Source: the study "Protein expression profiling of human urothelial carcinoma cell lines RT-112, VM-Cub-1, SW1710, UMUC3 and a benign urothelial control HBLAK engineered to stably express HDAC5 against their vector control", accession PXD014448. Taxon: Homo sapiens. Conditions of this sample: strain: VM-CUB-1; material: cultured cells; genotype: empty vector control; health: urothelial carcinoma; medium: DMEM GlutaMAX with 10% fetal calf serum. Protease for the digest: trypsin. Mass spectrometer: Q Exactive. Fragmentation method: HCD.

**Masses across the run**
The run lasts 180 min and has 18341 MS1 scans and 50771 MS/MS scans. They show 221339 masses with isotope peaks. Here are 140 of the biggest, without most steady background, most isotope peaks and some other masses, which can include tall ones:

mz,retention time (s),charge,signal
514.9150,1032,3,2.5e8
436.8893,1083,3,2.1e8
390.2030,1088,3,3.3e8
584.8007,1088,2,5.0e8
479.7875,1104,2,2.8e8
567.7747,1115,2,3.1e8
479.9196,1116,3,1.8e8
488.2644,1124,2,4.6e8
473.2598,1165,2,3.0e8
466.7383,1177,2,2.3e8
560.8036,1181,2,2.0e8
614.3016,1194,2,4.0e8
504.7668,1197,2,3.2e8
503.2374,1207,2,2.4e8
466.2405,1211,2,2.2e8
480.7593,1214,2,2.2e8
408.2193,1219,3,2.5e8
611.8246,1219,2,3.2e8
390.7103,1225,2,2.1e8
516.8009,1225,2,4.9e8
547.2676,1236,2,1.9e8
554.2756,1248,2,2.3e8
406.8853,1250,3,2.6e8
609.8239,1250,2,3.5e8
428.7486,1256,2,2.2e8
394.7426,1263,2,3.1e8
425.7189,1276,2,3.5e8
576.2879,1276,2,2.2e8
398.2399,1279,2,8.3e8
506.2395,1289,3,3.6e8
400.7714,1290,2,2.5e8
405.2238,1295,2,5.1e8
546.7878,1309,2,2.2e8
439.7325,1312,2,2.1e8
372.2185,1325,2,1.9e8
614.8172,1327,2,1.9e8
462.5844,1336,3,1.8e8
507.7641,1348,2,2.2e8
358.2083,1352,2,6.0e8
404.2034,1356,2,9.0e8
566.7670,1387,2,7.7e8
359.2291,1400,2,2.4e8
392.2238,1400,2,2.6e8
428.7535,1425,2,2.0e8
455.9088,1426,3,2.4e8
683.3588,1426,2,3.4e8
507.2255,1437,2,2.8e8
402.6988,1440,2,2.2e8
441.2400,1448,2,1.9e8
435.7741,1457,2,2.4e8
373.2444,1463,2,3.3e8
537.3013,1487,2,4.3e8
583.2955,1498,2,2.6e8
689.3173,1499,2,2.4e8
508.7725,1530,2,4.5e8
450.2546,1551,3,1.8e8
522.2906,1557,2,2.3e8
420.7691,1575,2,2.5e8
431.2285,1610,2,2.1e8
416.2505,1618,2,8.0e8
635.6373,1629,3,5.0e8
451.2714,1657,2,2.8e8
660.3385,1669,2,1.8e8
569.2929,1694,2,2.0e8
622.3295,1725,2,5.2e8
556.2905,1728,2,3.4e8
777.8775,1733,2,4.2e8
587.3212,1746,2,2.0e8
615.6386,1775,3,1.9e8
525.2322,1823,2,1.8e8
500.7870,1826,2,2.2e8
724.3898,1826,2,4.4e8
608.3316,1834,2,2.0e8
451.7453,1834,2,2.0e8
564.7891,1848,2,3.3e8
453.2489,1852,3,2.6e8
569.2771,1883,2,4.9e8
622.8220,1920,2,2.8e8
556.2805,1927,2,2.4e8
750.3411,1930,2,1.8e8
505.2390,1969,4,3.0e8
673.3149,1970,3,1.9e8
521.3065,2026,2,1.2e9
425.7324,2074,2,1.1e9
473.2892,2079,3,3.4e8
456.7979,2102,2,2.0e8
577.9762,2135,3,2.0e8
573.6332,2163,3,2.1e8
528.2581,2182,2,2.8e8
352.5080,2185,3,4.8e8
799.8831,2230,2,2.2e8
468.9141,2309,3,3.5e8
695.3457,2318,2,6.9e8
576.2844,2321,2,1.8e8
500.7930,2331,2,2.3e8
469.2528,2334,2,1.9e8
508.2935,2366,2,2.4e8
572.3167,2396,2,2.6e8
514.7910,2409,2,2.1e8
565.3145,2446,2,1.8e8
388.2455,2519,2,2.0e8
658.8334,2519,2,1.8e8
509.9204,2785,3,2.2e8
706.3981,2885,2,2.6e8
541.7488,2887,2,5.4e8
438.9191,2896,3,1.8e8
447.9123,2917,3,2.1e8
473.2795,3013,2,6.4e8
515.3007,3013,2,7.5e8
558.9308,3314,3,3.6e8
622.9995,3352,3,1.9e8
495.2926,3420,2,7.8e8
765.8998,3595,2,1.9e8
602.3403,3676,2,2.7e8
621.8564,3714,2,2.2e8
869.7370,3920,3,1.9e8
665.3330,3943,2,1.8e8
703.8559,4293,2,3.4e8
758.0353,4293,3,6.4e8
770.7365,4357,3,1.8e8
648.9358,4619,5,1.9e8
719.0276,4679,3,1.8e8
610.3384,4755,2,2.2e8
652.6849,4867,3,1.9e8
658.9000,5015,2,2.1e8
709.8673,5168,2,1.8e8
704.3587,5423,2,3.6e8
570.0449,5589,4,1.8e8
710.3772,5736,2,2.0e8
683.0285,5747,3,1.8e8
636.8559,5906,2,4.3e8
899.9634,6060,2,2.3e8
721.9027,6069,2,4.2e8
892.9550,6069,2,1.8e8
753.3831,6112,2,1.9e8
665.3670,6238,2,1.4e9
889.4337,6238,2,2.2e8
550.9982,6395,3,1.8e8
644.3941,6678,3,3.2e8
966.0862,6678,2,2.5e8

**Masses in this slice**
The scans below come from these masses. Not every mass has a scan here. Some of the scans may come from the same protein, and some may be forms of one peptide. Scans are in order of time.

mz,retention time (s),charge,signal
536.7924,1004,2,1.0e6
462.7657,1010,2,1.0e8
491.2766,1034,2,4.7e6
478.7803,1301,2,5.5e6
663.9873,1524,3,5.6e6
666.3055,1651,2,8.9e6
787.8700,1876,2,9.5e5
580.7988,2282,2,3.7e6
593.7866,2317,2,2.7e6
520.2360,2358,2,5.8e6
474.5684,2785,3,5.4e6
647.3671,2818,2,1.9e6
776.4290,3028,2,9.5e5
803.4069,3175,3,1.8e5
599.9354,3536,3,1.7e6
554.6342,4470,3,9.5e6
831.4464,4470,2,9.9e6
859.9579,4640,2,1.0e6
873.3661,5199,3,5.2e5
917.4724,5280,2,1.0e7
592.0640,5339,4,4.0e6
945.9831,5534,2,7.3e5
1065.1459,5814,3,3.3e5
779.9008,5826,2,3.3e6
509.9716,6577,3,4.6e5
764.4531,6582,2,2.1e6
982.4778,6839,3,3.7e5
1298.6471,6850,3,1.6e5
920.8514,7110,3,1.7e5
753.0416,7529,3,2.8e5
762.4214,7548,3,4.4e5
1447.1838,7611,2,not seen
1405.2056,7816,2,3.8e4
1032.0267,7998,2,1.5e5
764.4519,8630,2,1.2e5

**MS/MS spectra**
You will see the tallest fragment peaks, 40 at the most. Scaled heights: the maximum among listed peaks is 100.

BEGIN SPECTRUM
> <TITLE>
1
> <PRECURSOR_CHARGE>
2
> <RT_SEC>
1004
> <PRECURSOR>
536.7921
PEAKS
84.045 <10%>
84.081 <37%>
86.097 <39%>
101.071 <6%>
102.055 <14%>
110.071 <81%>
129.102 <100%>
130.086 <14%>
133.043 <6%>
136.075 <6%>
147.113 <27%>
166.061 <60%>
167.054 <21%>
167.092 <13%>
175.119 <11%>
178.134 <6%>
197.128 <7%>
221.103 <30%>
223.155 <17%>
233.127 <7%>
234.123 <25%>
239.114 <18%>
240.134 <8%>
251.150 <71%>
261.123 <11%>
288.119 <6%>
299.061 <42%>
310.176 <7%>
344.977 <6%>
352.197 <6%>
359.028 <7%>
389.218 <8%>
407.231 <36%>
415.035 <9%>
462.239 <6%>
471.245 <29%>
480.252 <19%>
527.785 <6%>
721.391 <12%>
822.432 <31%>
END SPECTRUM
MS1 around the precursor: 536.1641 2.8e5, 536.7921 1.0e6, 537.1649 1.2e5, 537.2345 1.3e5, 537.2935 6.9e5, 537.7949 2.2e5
Shortlist: unknown

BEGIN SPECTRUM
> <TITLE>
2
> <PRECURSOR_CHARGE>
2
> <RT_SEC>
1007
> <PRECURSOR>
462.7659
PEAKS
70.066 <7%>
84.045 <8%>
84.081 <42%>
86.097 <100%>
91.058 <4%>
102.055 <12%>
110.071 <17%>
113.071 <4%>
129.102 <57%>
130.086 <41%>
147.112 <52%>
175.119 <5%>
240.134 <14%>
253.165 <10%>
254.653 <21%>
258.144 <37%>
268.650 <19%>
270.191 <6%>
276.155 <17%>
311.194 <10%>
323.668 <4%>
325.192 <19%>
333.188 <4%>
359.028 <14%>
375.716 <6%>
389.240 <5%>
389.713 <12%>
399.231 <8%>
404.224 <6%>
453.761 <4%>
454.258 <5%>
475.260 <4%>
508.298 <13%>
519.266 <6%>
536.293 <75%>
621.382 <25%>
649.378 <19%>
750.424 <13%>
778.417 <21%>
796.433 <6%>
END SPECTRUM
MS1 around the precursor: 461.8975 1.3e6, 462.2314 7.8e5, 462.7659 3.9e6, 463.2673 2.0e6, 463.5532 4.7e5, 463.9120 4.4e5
Shortlist:
1. IREHLEK (prob. 0.65)
2. LREHIEK (prob. 0.30)
Peak annotations for the first candidate:
84.045,imm E-H2O
84.081,imm K-NH3
86.097,imm L/I
102.055,imm E
110.071,imm H
129.102,y1-H2O
130.086,y1-NH3
147.112,y1
253.165,b2-NH3
258.144,y2-H2O
268.650,b4^2
270.191,b2
276.155,y2
325.192,b5^2
389.240,y3
389.713,b6^2
399.231,b3
453.761,parent-H2O^2
454.258,parent-H2O^2 13C
508.298,a4
519.266,b4-NH3
536.293,b4
621.382,a5
649.378,b5
750.424,a6
778.417,b6

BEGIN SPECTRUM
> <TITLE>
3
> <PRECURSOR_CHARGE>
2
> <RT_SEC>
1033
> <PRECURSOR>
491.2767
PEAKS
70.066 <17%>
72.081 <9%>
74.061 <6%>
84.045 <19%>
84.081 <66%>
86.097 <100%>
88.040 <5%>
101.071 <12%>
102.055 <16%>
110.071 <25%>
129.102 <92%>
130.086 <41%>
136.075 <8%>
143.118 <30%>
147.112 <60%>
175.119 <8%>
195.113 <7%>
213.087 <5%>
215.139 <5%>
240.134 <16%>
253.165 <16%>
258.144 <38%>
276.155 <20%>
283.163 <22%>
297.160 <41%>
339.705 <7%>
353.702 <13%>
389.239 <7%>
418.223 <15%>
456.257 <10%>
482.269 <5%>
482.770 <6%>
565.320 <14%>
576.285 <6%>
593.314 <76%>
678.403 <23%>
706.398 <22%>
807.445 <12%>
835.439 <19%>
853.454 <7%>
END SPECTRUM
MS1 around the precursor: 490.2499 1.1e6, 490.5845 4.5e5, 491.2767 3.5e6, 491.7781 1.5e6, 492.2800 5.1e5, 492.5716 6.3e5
Shortlist:
1. [Carbamidomethyl]-IREHLEK (prob. 0.15)
2. IREH[Carbamidomethyl]LEK (prob. 0.10)
3. IRE[Carbamidomethyl]HLEK (prob. 0.10)
4. [Carbamidomethyl]-LREHIEK (prob. 0.05)
5. another sequence or form (prob. 0.60)
Peak annotations for the first candidate:
84.045,imm E-H2O
84.081,imm K-NH3
86.097,imm L/I
102.055,imm E
110.071,imm H
129.102,y1-H2O
130.086,y1-NH3
143.118,a1
147.112,y1
258.144,y2-H2O
276.155,y2
297.160,b4^2
353.702,b5^2
389.239,y3
418.223,b6^2
456.257,b3
482.269,parent-H2O^2
482.770,parent-H2O^2 13C
565.320,a4
576.285,b4-NH3
593.314,b4
678.403,a5
706.398,b5
807.445,a6
835.439,b6

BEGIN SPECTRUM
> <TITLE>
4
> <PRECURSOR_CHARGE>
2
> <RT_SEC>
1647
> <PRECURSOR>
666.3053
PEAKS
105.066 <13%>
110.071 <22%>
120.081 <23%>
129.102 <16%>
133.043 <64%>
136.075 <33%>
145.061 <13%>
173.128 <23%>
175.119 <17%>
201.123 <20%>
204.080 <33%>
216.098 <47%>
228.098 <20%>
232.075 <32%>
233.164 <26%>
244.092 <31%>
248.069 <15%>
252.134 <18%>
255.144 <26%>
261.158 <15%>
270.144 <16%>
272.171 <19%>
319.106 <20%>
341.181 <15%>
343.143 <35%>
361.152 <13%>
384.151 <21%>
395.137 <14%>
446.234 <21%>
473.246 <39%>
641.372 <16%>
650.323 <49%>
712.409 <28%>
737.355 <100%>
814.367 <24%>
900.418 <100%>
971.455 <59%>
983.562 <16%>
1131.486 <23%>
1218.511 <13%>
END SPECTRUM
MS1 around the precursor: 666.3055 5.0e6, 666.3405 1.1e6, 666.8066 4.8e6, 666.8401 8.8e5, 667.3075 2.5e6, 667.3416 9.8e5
Shortlist:
1. LSC[Carbamidomethyl]AYSGFSSPR (prob. 0.99)
Peak annotations:
120.081,imm F
133.043,imm C(cam)
136.075,imm Y
145.061,internal-SG
173.128,a2
175.119,y1
201.123,b2
204.080,internal-C[Carbamidomethyl]A-CO
232.075,internal-C[Carbamidomethyl]A
248.069,internal-SC[Carbamidomethyl]
255.144,y2-NH3
272.171,y2
319.106,internal-SC[Carbamidomethyl]A
343.143,b3-H2O
361.152,b3
395.137,internal-C[Carbamidomethyl]AY
446.234,y4
650.323,y6
737.355,y7
900.418,y8
971.455,y9
1131.486,y10
1218.511,y11

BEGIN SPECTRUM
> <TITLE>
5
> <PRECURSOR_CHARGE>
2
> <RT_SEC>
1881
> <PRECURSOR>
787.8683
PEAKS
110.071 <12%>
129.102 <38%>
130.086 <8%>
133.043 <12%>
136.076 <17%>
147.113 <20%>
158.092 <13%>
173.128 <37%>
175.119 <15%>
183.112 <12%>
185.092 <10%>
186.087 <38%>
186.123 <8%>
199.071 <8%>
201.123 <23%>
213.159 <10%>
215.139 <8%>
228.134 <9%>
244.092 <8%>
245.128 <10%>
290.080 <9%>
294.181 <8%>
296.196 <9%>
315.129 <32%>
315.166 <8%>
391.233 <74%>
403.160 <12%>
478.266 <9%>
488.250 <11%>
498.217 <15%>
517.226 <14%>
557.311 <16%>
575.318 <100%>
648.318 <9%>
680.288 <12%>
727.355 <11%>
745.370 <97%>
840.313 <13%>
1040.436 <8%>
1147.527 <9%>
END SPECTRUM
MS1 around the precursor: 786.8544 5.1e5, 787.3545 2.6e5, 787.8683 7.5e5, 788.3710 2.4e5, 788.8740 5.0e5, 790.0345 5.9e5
Shortlist:
1. NAELC[Carbamidomethyl]EIPPTSDTK (prob. 0.90)
Peak annotations:
129.102,y1-H2O
130.086,y1-NH3
133.043,imm C(cam)
147.113,y1
158.092,a2
186.087,b2
315.129,b3
498.217,internal-PPTSD
648.318,y6
727.355,y7-H2O
745.370,y7
1147.527,y10

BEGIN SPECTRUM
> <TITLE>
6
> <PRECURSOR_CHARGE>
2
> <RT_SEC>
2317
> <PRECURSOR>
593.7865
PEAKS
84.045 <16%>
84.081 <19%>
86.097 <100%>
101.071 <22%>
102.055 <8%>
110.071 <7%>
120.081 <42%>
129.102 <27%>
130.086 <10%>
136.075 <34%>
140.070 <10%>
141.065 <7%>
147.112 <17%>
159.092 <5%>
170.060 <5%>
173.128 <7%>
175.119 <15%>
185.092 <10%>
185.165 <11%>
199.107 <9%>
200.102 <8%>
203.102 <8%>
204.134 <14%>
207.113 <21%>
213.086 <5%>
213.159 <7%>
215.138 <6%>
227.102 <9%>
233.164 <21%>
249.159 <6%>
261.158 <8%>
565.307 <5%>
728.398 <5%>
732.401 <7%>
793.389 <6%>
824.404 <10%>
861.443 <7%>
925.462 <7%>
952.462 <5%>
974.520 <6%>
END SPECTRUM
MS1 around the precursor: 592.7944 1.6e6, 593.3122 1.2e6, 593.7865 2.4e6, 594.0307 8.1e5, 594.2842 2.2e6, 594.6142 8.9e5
Shortlist:
1. SFQMQYNLR (prob. 0.99)
Peak annotations:
84.045,imm Q-NH3
86.097,imm L/I
101.071,imm Q
120.081,imm F
136.075,imm Y
175.119,y1
207.113,a2
565.307,y4
824.404,y6
952.462,y7

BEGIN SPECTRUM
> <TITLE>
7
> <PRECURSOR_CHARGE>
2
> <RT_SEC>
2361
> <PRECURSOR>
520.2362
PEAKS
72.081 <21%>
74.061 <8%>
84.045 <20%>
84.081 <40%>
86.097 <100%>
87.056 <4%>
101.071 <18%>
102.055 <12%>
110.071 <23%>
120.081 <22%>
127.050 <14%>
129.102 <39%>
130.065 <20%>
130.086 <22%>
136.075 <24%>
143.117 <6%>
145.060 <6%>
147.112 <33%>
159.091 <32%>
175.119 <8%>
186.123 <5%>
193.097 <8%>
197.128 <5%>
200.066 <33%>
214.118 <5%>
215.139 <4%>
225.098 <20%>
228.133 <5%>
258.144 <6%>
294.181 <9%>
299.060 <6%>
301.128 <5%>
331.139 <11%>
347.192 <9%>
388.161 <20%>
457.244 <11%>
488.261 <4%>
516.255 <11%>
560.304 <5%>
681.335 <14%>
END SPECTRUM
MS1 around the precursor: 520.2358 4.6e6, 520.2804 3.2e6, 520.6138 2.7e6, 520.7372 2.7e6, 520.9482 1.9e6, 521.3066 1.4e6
Shortlist:
1. [Carbamidomethyl]-DWSHYFK (prob. 0.70)
2. another sequence or form (prob. 0.30)
Peak annotations:
84.081,imm K-NH3
110.071,imm H
120.081,imm F
129.102,y1-H2O
130.086,y1-NH3
136.075,imm Y
145.060,a1
147.112,y1
159.091,imm W
294.181,y2
331.139,a2
388.161,internal-SHY
457.244,y3
681.335,y5

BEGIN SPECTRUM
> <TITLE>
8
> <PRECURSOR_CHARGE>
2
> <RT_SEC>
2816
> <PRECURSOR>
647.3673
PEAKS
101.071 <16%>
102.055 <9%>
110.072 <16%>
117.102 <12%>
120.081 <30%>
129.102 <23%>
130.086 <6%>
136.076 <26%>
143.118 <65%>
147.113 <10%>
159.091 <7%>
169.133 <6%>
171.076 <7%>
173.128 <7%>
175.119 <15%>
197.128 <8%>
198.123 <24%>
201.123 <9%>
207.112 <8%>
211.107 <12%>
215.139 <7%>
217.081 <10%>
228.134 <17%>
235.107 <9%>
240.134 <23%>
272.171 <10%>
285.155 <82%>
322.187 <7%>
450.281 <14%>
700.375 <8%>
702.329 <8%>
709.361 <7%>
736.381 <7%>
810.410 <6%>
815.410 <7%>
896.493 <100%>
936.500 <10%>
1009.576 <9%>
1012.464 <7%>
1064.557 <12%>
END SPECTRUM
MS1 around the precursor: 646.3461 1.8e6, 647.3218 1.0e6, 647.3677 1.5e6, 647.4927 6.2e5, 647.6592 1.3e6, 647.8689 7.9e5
Shortlist:
1. [Carbamidomethyl]-LNIPVSQVNPR (prob. 0.70)
2. another sequence or form (prob. 0.30)
Peak annotations:
101.071,imm Q
143.118,a1
169.133,internal-PV-CO
175.119,y1
197.128,internal-PV
228.134,internal-NI
272.171,y2
285.155,b2
700.375,y6
896.493,y8
1009.576,y9

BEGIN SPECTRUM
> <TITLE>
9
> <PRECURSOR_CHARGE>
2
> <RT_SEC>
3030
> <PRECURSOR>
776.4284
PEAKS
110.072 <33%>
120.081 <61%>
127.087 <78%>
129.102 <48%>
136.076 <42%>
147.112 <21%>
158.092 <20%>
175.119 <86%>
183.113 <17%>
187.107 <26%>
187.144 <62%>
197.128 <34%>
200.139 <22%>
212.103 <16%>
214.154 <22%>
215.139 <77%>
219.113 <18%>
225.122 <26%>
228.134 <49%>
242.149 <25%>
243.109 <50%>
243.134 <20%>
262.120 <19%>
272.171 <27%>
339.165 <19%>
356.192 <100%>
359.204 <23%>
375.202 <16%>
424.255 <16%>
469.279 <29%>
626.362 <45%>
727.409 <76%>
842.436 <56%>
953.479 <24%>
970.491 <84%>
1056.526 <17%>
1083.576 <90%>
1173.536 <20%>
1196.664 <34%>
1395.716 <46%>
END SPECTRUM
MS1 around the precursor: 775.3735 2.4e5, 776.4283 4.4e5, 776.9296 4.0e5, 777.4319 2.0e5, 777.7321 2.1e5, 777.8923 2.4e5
Shortlist:
1. INQLLQDTPVASPR (prob. 0.99)
Peak annotations:
158.092,y1-NH3
175.119,y1
197.128,internal-PV
200.139,a2
214.154,internal-QL-CO
228.134,b2
242.149,internal-QL
243.109,internal-NQ
272.171,y2
339.165,b3-NH3
356.192,b3
359.204,y3
469.279,b4
626.362,y6
727.409,y7
842.436,y8
970.491,y9
1083.576,y10
1196.664,y11

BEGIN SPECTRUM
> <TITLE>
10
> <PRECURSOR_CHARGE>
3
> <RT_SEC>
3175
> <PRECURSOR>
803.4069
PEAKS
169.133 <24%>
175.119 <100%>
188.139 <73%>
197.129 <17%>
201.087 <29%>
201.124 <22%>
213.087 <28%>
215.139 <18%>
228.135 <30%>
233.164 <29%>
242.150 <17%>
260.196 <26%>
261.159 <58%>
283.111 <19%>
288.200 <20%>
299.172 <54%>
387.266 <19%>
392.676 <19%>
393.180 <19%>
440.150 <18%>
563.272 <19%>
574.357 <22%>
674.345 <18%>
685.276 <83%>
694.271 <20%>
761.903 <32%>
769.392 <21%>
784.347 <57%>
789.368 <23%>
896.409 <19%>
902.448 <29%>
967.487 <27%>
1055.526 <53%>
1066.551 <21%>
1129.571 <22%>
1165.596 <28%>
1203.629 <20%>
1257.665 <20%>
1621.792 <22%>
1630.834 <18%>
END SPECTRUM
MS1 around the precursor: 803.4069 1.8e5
Shortlist:
1. [Carbamidomethyl]-LQLEETDHQKNLLDEELQR (prob. 0.35)
2. another sequence or form (prob. 0.65)
Peak annotations:
175.119,y1
299.172,b2
674.345,y5
761.903,y12^2
789.368,y6
902.448,y7
1055.526,y17^2
1129.571,y9
1257.665,y10

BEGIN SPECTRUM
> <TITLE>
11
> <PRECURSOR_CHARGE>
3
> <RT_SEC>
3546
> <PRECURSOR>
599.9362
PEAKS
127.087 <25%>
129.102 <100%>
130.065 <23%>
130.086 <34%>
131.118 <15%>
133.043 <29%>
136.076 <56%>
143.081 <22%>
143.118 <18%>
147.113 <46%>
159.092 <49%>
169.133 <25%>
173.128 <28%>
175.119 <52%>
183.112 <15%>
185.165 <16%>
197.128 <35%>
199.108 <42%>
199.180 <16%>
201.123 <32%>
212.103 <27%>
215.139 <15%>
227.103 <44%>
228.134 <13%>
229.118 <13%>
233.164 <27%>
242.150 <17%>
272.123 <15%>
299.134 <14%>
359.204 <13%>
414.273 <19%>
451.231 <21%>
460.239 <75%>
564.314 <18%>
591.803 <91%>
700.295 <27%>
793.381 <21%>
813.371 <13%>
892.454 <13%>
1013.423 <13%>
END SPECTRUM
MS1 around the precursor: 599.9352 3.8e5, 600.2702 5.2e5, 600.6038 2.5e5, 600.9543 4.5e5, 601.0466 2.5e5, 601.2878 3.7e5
Shortlist:
1. VPEWC[Carbamidomethyl]LDDWHPSEK (prob. 0.90)
Peak annotations:
129.102,y1-H2O
130.086,y1-NH3
133.043,imm C(cam)
147.113,y1
159.092,imm W
169.133,a2
197.128,b2
460.239,y4
1013.423,y8

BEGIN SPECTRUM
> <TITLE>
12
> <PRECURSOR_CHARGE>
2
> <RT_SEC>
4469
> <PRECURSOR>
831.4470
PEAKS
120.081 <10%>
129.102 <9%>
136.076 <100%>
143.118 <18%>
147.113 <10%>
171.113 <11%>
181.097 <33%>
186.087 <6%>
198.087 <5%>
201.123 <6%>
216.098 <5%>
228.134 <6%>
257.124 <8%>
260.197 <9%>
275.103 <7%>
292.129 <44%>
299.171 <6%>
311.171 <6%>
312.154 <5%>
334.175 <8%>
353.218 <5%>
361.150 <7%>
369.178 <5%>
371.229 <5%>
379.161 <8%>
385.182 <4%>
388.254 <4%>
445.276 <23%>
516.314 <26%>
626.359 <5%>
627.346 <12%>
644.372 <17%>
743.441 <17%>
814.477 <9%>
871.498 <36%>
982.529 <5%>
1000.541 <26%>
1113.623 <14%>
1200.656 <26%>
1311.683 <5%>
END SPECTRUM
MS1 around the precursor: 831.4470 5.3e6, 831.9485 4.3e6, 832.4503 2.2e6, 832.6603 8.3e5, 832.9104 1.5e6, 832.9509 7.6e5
Shortlist:
1. GIYQSLEGAVQAGQLK (prob. 0.99)
Peak annotations:
129.102,y1-H2O
136.076,imm Y
143.118,a2
147.113,y1
171.113,b2
186.087,internal-GQ
198.087,internal-QS-H2O
201.123,internal-SL
216.098,internal-QS
228.134,internal-VQ
257.124,internal-QAG
260.197,y2
292.129,internal-YQ
299.171,internal-AVQ
334.175,b3
361.150,internal-YQS-H2O
371.229,y3-NH3
379.161,internal-YQS
385.182,internal-QAGQ
388.254,y3
445.276,y4
516.314,y5
627.346,y6-NH3
644.372,y6
743.441,y7
814.477,y8
871.498,y9
982.529,y10-H2O
1000.541,y10
1113.623,y11
1200.656,y12
1311.683,y13-NH3

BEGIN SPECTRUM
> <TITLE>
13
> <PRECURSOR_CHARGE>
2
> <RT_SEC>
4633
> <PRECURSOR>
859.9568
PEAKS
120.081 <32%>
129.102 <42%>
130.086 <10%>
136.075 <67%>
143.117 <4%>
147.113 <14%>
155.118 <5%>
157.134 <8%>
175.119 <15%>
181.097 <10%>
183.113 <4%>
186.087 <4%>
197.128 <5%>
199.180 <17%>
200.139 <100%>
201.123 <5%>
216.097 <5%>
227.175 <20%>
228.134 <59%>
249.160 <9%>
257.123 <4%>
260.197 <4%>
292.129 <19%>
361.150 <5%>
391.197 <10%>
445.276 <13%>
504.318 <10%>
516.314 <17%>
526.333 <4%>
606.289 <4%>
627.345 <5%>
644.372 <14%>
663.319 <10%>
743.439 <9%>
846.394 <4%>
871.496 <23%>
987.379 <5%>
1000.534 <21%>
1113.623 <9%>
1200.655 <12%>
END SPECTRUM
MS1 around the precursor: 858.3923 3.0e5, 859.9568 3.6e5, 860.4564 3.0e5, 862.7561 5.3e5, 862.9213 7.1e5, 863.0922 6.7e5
Compared with scan 12, this peptide measures about 57.02 Da heavier. Shared peaks include scan 12's y4, y5, y6, y7, y9, y10, y11 and y12. Moved by the same mass: that scan's b2 to 228.134, b3 to 391.197.
Shortlist:
1. [Carbamidomethyl]-GIYQSLEGAVQAGQLK (prob. 0.70)
2. another sequence or form (prob. 0.30)
Peak annotations:
129.102,y1-H2O
130.086,y1-NH3
136.075,imm Y
147.113,y1
183.113,internal-SL-H2O
186.087,internal-GQ
200.139,a2
201.123,internal-SL
216.097,internal-QS
228.134,b2
257.123,internal-QAG
260.197,y2
292.129,internal-YQ
391.197,b3
445.276,y4
516.314,y5
606.289,b5
627.345,y6-NH3
644.372,y6
743.439,y7
871.496,y9
1000.534,y10
1113.623,y11
1200.655,y12

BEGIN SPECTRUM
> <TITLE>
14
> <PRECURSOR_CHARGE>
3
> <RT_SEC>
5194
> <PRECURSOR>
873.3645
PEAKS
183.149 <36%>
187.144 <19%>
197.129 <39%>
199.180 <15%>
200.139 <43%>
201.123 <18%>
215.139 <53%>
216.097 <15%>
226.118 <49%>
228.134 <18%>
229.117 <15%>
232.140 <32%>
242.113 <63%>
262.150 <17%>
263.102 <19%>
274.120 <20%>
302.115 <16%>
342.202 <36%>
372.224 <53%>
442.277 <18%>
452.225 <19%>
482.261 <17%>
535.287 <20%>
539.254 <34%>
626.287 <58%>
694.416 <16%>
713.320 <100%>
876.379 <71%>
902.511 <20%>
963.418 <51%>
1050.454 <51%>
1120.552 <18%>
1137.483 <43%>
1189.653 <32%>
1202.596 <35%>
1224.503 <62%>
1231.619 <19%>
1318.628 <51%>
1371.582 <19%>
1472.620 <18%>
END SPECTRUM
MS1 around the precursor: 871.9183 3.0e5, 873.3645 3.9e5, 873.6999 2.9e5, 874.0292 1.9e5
Shortlist:
1. GSFDATGSGFSMTFSSSSYSSSGYGR with an M+1 precursor (prob. 0.90)
Peak annotations:
232.140,y2
263.102,internal-FD
274.120,b3-H2O
452.225,y4
539.254,y5
626.287,y6
713.320,y7
876.379,y8
963.418,y9
1050.454,y10
1137.483,y11
1224.503,y12
1371.582,y13
1472.620,y14

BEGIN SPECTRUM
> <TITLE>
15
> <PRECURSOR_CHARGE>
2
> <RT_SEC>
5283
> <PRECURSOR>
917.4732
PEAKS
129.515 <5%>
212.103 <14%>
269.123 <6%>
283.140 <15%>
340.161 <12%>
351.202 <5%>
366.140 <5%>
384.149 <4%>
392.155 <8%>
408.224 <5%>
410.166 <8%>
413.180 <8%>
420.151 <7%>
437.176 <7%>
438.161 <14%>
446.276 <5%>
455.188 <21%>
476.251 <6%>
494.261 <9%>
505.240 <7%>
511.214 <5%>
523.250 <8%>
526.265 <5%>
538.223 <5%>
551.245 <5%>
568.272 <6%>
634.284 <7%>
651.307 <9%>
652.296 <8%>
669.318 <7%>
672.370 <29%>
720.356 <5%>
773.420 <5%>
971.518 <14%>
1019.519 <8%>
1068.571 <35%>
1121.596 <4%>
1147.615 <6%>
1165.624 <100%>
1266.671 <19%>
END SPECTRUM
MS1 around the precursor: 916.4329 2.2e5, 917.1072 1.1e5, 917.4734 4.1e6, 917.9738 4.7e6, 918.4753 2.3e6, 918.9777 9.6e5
Shortlist:
1. DGPNALTPPPTTPEWIK (prob. 0.99)
Peak annotations:
212.103,internal-PN
269.123,internal-GPN
283.140,internal-PNA
340.161,internal-GPNA
366.140,b4-H2O
384.149,b4
413.180,internal-PEW
437.176,b5-H2O
438.161,b5-NH3
446.276,y3
455.188,b5
494.261,internal-PPPTT
526.265,internal-PEWI
551.245,b6-NH3
568.272,b6
651.307,b7-H2O
652.296,b7-NH3
669.318,b7
672.370,y5
773.420,y6
971.518,y8
1068.571,y9
1147.615,y10-H2O
1165.624,y10
1266.671,y11

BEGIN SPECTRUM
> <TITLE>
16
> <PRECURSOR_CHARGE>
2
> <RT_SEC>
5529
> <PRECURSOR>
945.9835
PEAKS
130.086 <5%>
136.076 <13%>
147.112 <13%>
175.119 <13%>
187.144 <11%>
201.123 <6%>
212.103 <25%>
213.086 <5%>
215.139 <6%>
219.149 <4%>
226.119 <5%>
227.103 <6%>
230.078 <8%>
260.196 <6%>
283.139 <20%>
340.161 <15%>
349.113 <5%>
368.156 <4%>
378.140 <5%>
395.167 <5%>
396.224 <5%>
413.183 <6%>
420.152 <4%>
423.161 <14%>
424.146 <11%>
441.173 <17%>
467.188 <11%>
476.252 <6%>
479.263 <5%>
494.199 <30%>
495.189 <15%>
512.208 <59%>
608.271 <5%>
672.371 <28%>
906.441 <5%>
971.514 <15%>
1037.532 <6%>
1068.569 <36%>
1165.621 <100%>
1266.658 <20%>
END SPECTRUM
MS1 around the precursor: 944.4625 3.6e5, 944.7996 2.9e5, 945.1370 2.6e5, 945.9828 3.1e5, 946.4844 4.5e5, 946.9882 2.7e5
Shortlist:
1. [Carbamidomethyl]-DGPNALTPPPTTPEWIK (prob. 0.45)
2. D[Carbamidomethyl]GPNALTPPPTTPEWIK (prob. 0.10)
3. another sequence or form (prob. 0.45)
Peak annotations for the first candidate:
130.086,y1-NH3
147.112,y1
187.144,internal-LT-CO
212.103,internal-PN
215.139,internal-LT
227.103,internal-PE
230.078,b2
260.196,y2
283.139,internal-PNA
340.161,internal-GPNA
396.224,internal-PNAL
413.183,internal-PEW
423.161,b4-H2O
424.146,b4-NH3
441.173,b4
494.199,b5-H2O
512.208,b5
608.271,b6-NH3
672.371,y5
971.514,y8
1068.569,y9
1165.621,y10
1266.658,y11

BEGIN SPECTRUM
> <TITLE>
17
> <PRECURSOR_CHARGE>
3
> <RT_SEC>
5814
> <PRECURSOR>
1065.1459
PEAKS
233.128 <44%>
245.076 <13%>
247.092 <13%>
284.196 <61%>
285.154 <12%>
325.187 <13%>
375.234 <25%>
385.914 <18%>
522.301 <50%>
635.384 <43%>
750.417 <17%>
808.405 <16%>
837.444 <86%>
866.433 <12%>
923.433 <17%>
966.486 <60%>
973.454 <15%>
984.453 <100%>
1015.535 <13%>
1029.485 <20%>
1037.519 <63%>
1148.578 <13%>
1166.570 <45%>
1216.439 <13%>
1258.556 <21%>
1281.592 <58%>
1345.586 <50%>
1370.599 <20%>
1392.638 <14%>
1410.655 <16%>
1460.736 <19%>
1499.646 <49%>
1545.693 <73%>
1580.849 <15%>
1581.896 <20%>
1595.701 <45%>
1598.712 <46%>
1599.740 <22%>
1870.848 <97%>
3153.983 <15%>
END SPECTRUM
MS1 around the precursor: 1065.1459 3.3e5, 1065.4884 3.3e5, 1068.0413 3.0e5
Shortlist:
1. ALVLDC[Carbamidomethyl]H[Carbamidomethyl]YPEDEVGQEDEAESDIFSIR (prob. 0.70)
2. ALVLD[Carbamidomethyl]C[Carbamidomethyl]HYPEDEVGQEDEAESDIFSIR (prob. 0.05)
3. another sequence or form (prob. 0.25)
Peak annotations for the first candidate:
245.076,internal-ED
284.196,b3
285.154,internal-VGQ
375.234,y3
522.301,y4
635.384,y5
750.417,y6
837.444,y7
966.486,y8
1029.485,b8
1037.519,y9
1166.570,y10
1281.592,y11
1370.599,b11
1392.638,y12-H2O
1499.646,b12
1595.701,y14
1598.712,b13

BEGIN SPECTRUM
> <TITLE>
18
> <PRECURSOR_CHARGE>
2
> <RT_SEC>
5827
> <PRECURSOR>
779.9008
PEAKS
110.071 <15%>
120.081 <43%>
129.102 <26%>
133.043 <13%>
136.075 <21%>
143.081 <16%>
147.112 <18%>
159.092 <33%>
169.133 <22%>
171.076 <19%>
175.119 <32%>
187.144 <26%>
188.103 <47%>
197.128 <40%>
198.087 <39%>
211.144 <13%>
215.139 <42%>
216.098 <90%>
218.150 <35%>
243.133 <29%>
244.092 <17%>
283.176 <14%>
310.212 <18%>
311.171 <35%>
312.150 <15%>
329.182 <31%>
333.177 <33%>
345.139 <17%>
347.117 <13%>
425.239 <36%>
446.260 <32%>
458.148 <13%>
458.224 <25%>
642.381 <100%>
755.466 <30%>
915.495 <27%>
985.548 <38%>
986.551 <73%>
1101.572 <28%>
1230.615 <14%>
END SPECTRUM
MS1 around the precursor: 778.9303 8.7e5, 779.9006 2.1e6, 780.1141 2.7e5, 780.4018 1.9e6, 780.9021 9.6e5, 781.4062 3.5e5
Shortlist:
1. NTLEWC[Carbamidomethyl]LPVIDAK (prob. 0.99)
Peak annotations:
129.102,y1-H2O
133.043,imm C(cam)
147.112,y1
159.092,imm W
169.133,internal-PV-CO
187.144,internal-TL-CO
188.103,a2
197.128,internal-PV
198.087,b2-H2O
211.144,internal-LP
215.139,internal-TL
216.098,b2
218.150,y2
243.133,internal-LE
310.212,internal-LPV
311.171,b3-H2O
329.182,b3
333.177,y3
347.117,internal-WC[Carbamidomethyl]
425.239,internal-PVID
446.260,y4
458.224,b4
642.381,y6
755.466,y7
915.495,y8
1101.572,y9
1230.615,y10

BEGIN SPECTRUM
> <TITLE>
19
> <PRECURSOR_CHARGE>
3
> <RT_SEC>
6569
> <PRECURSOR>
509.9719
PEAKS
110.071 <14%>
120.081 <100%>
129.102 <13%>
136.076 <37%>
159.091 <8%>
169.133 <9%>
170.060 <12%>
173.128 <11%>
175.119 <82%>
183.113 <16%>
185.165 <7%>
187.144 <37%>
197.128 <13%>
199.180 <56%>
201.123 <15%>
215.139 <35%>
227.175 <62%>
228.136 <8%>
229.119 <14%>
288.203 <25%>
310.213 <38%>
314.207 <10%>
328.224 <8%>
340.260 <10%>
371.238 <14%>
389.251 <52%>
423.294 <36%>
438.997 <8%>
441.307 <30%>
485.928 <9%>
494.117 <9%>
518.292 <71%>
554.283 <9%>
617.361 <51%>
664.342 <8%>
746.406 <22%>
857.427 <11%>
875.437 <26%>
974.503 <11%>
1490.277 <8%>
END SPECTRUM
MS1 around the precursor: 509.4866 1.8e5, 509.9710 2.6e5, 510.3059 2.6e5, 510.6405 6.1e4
Shortlist:
1. ILITIVEEVETLR (prob. 0.99)
Peak annotations:
175.119,y1
187.144,internal-IT-CO
197.128,internal-IT-H2O
199.180,a2
201.123,internal-VE-CO
215.139,internal-IT
227.175,b2
229.119,internal-VE
288.203,y2
310.213,internal-LIT-H2O
314.207,internal-TIV
328.224,internal-LIT
340.260,b3
371.238,y3-H2O
389.251,y3
423.294,b4-H2O
441.307,b4
518.292,y4
617.361,y5
746.406,y6
857.427,y7-H2O
875.437,y7
974.503,y8

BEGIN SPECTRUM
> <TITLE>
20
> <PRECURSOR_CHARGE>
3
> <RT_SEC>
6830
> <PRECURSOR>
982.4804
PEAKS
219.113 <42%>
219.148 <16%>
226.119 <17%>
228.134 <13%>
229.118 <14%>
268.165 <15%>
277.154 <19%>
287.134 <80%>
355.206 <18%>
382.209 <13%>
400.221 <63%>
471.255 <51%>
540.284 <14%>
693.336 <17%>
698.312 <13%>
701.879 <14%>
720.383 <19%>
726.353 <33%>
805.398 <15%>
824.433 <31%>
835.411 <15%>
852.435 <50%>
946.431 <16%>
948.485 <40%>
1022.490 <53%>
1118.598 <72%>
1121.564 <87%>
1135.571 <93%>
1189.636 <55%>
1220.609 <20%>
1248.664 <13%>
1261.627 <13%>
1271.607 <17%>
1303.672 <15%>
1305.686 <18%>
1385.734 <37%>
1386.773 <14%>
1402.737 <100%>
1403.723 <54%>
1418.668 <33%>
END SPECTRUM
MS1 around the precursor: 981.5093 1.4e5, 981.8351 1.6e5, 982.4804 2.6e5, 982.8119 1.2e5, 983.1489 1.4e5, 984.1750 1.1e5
Shortlist:
1. [Carbamidomethyl]-TQLASWSDPTEETGPVAGILDTETLEK (prob. 0.40)
2. another sequence or form (prob. 0.60)
Peak annotations:
228.134,internal-VAG
268.165,internal-PVA
287.134,b2
382.209,b3-H2O
400.221,b3
471.255,b4
540.284,b5-H2O
720.383,y6
726.353,b6-H2O
835.411,y7
946.431,b8
948.485,y8
1118.598,y10
1189.636,y11
1385.734,y13

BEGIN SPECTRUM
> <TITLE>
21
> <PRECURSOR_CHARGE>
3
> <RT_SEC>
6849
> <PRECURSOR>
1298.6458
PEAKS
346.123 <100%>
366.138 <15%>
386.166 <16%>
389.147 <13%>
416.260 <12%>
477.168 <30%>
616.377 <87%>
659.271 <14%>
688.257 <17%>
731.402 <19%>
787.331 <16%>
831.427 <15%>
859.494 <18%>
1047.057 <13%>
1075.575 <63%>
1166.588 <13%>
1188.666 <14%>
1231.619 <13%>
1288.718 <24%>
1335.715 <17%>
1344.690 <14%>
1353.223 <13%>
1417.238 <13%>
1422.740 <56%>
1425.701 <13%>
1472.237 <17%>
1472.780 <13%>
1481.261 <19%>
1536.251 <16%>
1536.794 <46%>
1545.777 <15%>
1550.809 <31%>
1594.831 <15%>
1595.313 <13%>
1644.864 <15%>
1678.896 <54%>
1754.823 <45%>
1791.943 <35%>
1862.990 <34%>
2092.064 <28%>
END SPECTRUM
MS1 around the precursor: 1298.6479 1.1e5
Shortlist:
1. SEEMQTVQQEQLLQETQ[Deamidated]ALQQSFLSEKDSLLQR (prob. 0.40)
2. SEEMQTVQQEQLLQETQALQQSFLSEKDSLLQR with an M+1 precursor (prob. 0.20)
3. SEEMQTVQQEQLLQ[Deamidated]ETQALQQSFLSEKDSLLQR (prob. 0.15)
4. SEEMQTVQQEQ[Deamidated]LLQETQALQQSFLSEKDSLLQR (prob. 0.15)
Peak annotations for the first candidate:
346.123,b3
386.166,internal-QQE
389.147,internal-EMQ
416.260,y3
477.168,b4
616.377,y5
688.257,b6-H2O
731.402,y6
787.331,b7-H2O
831.427,y14-NH3^2
859.494,y7
1047.057,y18^2
1075.575,y9
1166.588,y20-H2O^2
1188.666,y10
1335.715,y11
1417.238,y24^2
1422.740,y12
1472.237,y25-H2O^2
1481.261,y25^2
1536.794,y26-NH3^2
1550.809,y13
1594.831,y27^2
1678.896,y14
1791.943,y15
1862.990,y16

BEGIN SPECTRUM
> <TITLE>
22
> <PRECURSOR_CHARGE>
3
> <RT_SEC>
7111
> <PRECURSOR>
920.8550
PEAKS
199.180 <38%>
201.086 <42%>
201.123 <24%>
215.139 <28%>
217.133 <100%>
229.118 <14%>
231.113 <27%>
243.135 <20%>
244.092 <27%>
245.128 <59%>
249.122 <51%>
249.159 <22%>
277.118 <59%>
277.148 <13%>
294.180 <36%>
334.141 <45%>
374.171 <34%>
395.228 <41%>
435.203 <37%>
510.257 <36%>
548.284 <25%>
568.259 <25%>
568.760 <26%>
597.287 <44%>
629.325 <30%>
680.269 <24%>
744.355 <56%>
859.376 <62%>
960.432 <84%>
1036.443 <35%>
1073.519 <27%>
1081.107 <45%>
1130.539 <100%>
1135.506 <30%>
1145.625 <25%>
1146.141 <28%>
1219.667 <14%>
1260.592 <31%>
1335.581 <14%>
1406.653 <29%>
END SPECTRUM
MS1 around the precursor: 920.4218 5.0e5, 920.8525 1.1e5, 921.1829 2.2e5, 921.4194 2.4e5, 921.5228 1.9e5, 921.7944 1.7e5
Shortlist:
1. LLPFEGPGLESPRPNIILGLVIC[Carbamidomethyl]QK (prob. 0.60)
2. another sequence or form (prob. 0.40)
Peak annotations:
199.180,a2
435.203,y3
548.284,y4
1081.107,y20^2
1145.625,y21^2

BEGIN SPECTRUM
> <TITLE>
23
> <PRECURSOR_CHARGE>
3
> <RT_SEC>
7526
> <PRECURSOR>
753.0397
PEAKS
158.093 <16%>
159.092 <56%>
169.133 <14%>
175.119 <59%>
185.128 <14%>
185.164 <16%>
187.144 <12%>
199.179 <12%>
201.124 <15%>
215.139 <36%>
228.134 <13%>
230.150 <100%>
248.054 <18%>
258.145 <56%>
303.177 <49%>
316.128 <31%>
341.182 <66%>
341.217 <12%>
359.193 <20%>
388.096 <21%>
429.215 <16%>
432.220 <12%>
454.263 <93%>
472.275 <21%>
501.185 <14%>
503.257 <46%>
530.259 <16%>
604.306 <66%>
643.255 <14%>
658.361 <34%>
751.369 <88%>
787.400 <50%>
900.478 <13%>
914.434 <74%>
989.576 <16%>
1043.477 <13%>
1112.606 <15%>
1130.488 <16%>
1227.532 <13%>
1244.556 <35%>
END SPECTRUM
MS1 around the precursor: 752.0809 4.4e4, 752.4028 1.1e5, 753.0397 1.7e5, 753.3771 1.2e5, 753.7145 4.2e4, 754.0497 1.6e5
Shortlist:
1. [Carbamidomethyl]-TVTIWEIINSEYFTAEQR (prob. 0.70)
2. another sequence or form (prob. 0.30)
Peak annotations:
158.093,y1-NH3
159.092,imm W
175.119,y1
187.144,internal-TI-CO
201.124,internal-VT
215.139,internal-TI
228.134,internal-IN
230.150,a2
258.145,b2
303.177,y2
316.128,internal-WE
341.182,b3-H2O
341.217,internal-IIN
359.193,b3
429.215,internal-IWE
432.220,y3
454.263,b4-H2O
472.275,b4
503.257,y4
530.259,internal-TIWE
604.306,y5
658.361,b5
751.369,y6
787.400,b6
900.478,b7
914.434,y7
1043.477,y8
1227.532,y10-NH3
1244.556,y10

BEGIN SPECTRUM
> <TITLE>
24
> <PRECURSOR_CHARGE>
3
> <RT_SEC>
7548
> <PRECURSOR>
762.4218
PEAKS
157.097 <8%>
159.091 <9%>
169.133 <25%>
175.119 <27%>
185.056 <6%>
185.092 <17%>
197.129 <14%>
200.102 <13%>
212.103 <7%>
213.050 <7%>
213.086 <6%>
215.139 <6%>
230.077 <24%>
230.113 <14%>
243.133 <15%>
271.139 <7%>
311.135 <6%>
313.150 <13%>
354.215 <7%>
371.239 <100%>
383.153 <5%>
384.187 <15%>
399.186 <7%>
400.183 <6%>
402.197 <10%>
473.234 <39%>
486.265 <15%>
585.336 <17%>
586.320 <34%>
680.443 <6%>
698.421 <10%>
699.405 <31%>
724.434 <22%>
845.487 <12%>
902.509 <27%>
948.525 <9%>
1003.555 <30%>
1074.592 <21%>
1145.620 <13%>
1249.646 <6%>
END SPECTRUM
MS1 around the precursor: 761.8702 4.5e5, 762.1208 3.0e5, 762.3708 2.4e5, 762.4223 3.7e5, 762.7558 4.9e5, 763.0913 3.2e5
Shortlist:
1. [Carbamidomethyl]-ATTAALLLEAQAATGFLVDPVR (prob. 0.75)
2. another sequence or form (prob. 0.25)
Peak annotations:
169.133,internal-PV-CO
175.119,y1
185.092,internal-DP-CO
197.129,internal-PV
200.102,internal-AQ
212.103,b2-H2O
213.086,internal-DP
215.139,internal-LE-CO
230.113,b2
243.133,internal-LE
271.139,internal-AQA
313.150,b3-H2O
354.215,y3-NH3
371.239,y3
384.187,b4-H2O
400.183,internal-EAQA
402.197,b4
473.234,b5
486.265,y4
585.336,y5
586.320,b6
698.421,y6
699.405,b7
845.487,y7
902.509,y8
1003.555,y9
1074.592,y10
1145.620,y11

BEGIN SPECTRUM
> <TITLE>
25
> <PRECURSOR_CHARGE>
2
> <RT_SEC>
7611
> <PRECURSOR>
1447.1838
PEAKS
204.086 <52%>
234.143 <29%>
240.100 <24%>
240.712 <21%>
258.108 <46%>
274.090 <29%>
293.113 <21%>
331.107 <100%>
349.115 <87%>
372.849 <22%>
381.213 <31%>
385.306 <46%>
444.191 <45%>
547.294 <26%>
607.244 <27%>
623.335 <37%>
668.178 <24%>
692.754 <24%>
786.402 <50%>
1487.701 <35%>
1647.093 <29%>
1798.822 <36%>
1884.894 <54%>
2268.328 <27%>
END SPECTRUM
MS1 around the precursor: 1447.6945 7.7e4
Shortlist:
1. SC[Carbamidomethyl]TLYVGNLSFYTTEEQIYELFSK with an M+1 precursor (prob. 0.85)
2. SC[Carbamidomethyl]TLYVGN[Deamidated]LSFYTTEEQIYELFSK (prob. 0.05)
Peak annotations for the first candidate:
234.143,y2
258.108,internal-EQ
293.113,internal-YE
331.107,b3-H2O
349.115,b3
381.213,y3
444.191,b4-H2O
607.244,b5-H2O
623.335,y5
786.402,y6
1487.701,y12
1884.894,y15

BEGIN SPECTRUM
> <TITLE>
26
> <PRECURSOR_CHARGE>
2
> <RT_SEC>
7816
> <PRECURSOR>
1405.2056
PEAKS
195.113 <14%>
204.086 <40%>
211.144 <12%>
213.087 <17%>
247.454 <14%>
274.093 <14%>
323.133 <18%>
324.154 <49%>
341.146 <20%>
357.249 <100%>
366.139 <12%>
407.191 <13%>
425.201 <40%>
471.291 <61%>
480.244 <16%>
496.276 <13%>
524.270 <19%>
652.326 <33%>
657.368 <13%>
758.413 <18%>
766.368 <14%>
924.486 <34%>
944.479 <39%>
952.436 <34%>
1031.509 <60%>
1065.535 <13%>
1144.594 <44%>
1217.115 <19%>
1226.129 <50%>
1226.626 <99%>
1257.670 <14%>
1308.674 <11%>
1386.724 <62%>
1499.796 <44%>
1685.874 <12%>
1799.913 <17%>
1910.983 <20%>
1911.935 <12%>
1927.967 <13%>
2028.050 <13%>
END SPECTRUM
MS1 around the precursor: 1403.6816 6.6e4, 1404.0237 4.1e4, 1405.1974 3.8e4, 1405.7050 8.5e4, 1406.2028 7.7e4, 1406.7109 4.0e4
Shortlist:
1. ETQPPETVQNWIELLSGETWNPLK (prob. 0.99)
Peak annotations:
195.113,internal-PP
211.144,internal-PL
213.087,b2-H2O
324.154,internal-PPE
341.146,b3-H2O
357.249,y3
425.201,internal-PPET
471.291,y4
524.270,internal-PPETV
652.326,internal-PPETVQ
657.368,y5
758.413,y6
944.479,y8
1031.509,y9
1144.594,y10
1217.115,y21-H2O^2
1226.129,y21^2
1226.626,y21^2 13C
1257.670,y11
1386.724,y12
1499.796,y13
1685.874,y14
1799.913,y15
1910.983,y16-NH3
1927.967,y16

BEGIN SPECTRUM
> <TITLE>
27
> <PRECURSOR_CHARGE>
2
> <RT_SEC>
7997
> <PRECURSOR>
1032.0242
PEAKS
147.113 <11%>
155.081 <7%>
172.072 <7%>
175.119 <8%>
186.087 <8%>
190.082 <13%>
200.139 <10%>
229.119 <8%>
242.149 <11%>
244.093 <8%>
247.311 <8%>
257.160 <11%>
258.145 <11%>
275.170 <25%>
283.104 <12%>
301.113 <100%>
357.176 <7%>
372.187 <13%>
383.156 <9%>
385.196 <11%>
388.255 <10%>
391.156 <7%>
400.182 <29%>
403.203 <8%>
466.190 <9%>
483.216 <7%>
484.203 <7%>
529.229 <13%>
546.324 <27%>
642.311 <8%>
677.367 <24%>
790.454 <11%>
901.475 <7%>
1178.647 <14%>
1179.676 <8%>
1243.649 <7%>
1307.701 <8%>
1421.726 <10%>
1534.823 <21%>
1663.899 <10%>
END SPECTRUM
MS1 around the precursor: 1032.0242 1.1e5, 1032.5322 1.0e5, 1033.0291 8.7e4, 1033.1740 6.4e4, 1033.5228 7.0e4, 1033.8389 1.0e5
Shortlist:
1. N[Deamidated]GQVELNEFLQLMSAIQK (prob. 0.75)
2. NGQ[Deamidated]VELNEFLQLMSAIQK (prob. 0.25)
Peak annotations for the first candidate:
147.113,y1
186.087,internal-GQ
229.119,internal-VE
242.149,internal-LQ
244.093,internal-NE
257.160,y2-H2O
258.145,y2-NH3
275.170,y2
283.104,b3-H2O
301.113,b3
357.176,internal-QVE
372.187,a4
383.156,b4-NH3
388.255,y3
400.182,b4
403.203,internal-LMSA
529.229,b5
546.324,y5
642.311,b6
677.367,y6
790.454,y7
901.475,y8-NH3
1178.647,y10
1307.701,y11
1421.726,y12
1534.823,y13
1663.899,y14

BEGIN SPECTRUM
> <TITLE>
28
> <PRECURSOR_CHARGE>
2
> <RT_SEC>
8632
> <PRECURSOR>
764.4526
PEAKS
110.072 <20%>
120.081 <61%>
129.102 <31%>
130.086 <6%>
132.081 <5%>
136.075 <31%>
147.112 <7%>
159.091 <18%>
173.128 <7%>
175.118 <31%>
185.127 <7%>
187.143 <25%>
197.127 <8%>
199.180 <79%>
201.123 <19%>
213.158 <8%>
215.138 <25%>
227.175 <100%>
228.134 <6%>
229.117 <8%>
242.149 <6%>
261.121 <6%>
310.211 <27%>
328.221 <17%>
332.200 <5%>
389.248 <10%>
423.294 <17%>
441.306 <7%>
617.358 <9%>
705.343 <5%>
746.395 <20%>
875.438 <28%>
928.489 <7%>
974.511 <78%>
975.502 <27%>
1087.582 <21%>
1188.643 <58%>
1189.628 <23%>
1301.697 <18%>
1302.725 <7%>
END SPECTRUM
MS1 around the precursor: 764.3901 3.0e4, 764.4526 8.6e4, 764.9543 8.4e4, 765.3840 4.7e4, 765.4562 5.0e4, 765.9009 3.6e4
Same neutral mass as scan 19, in a different charge state, but 34 min later. Recurring here: that scan's b2, b4, y1, y3, y5, y6, y7 and y8.
Shortlist:
1. ILITIVEEVETLR (prob. 0.99)
Peak annotations:
175.118,y1
187.143,internal-IT-CO
197.127,internal-IT-H2O
199.180,a2
201.123,internal-VE-CO
213.158,internal-IV
215.138,internal-IT
227.175,b2
229.117,internal-VE
310.211,internal-LIT-H2O
328.221,internal-LIT
389.248,y3
423.294,b4-H2O
441.306,b4
617.358,y5
746.395,y6
875.438,y7
974.511,y8
1087.582,y9
1188.643,y10

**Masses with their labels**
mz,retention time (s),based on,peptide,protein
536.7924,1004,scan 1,unknown,-
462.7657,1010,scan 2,IREHLEK (I or L uncertain),KRT18 (or a close relative)
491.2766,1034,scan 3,[Carbamidomethyl]-IREHLEK (only a guess),"KRT18 (or a close relative), if the peptide is right"
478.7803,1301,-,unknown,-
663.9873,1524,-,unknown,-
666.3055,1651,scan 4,LSC[Carbamidomethyl]AYSGFSSPR,F11R
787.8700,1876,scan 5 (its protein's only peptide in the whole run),NAELC[Carbamidomethyl]EIPPTSDTK,UBXN4 (rests on one peptide)
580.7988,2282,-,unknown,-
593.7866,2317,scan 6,SFQMQYNLR,DARS2
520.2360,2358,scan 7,[Carbamidomethyl]-DWSHYFK (uncertain),"KRT18 (or a close relative), if the peptide is right"
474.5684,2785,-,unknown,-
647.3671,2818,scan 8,[Carbamidomethyl]-LNIPVSQVNPR (uncertain),"ATP1A1 (or a close relative), if the peptide is right"
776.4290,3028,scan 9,INQLLQDTPVASPR,LAMA3
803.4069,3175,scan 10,[Carbamidomethyl]-LQLEETDHQKNLLDEELQR (only a guess),"PLEC, if the peptide is right"
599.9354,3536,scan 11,VPEWC[Carbamidomethyl]LDDWHPSEK,NDUFB9
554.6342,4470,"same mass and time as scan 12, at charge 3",GIYQSLEGAVQAGQLK,PLEC
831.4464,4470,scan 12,GIYQSLEGAVQAGQLK,PLEC
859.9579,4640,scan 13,[Carbamidomethyl]-GIYQSLEGAVQAGQLK (uncertain),"PLEC, if the peptide is right"
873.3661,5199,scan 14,GSFDATGSGFSMTFSSSSYSSSGYGR with an M+1 precursor,PLEC
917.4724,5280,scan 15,DGPNALTPPPTTPEWIK,ATP1A1
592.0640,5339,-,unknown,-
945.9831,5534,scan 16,[Carbamidomethyl]-DGPNALTPPPTTPEWIK (only a guess),"ATP1A1, if the peptide is right"
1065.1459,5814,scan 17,ALVLDC[Carbamidomethyl]H[Carbamidomethyl]YPEDEVGQEDEAESDIFSIR (uncertain),"C1QBP, if the peptide is right"
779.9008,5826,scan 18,NTLEWC[Carbamidomethyl]LPVIDAK,ARCN1
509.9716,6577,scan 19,ILITIVEEVETLR,PLEC
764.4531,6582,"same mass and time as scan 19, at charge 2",ILITIVEEVETLR,PLEC
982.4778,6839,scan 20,[Carbamidomethyl]-TQLASWSDPTEETGPVAGILDTETLEK (only a guess),"PLEC, if the peptide is right"
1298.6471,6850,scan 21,SEEMQTVQQEQLLQETQ[Deamidated]ALQQSFLSEKDSLLQR (modification uncertain),PLEC
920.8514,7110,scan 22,LLPFEGPGLESPRPNIILGLVIC[Carbamidomethyl]QK (uncertain),"DIDO1, if the peptide is right"
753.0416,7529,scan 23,[Carbamidomethyl]-TVTIWEIINSEYFTAEQR (uncertain),"PLEC, if the peptide is right"
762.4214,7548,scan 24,[Carbamidomethyl]-ATTAALLLEAQAATGFLVDPVR (uncertain),"PLEC, if the peptide is right"
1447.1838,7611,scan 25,SC[Carbamidomethyl]TLYVGNLSFYTTEEQIYELFSK with an M+1 precursor,NCBP2
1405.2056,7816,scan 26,ETQPPETVQNWIELLSGETWNPLK,GOLPH3
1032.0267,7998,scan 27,N[Deamidated]GQVELNEFLQLMSAIQK (site uncertain),GPD2
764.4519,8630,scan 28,ILITIVEEVETLR,PLEC

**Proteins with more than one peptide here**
- Scans 12, 14, 19, 21 and 28: 4 peptides of Plectin (PLEC, Q15149). These scans cover residues 478-493, 2610-2642, 3424-3436 and 4641-4666 of its 4684 residues. Scans 10, 13, 20, 23 and 24 may belong here too.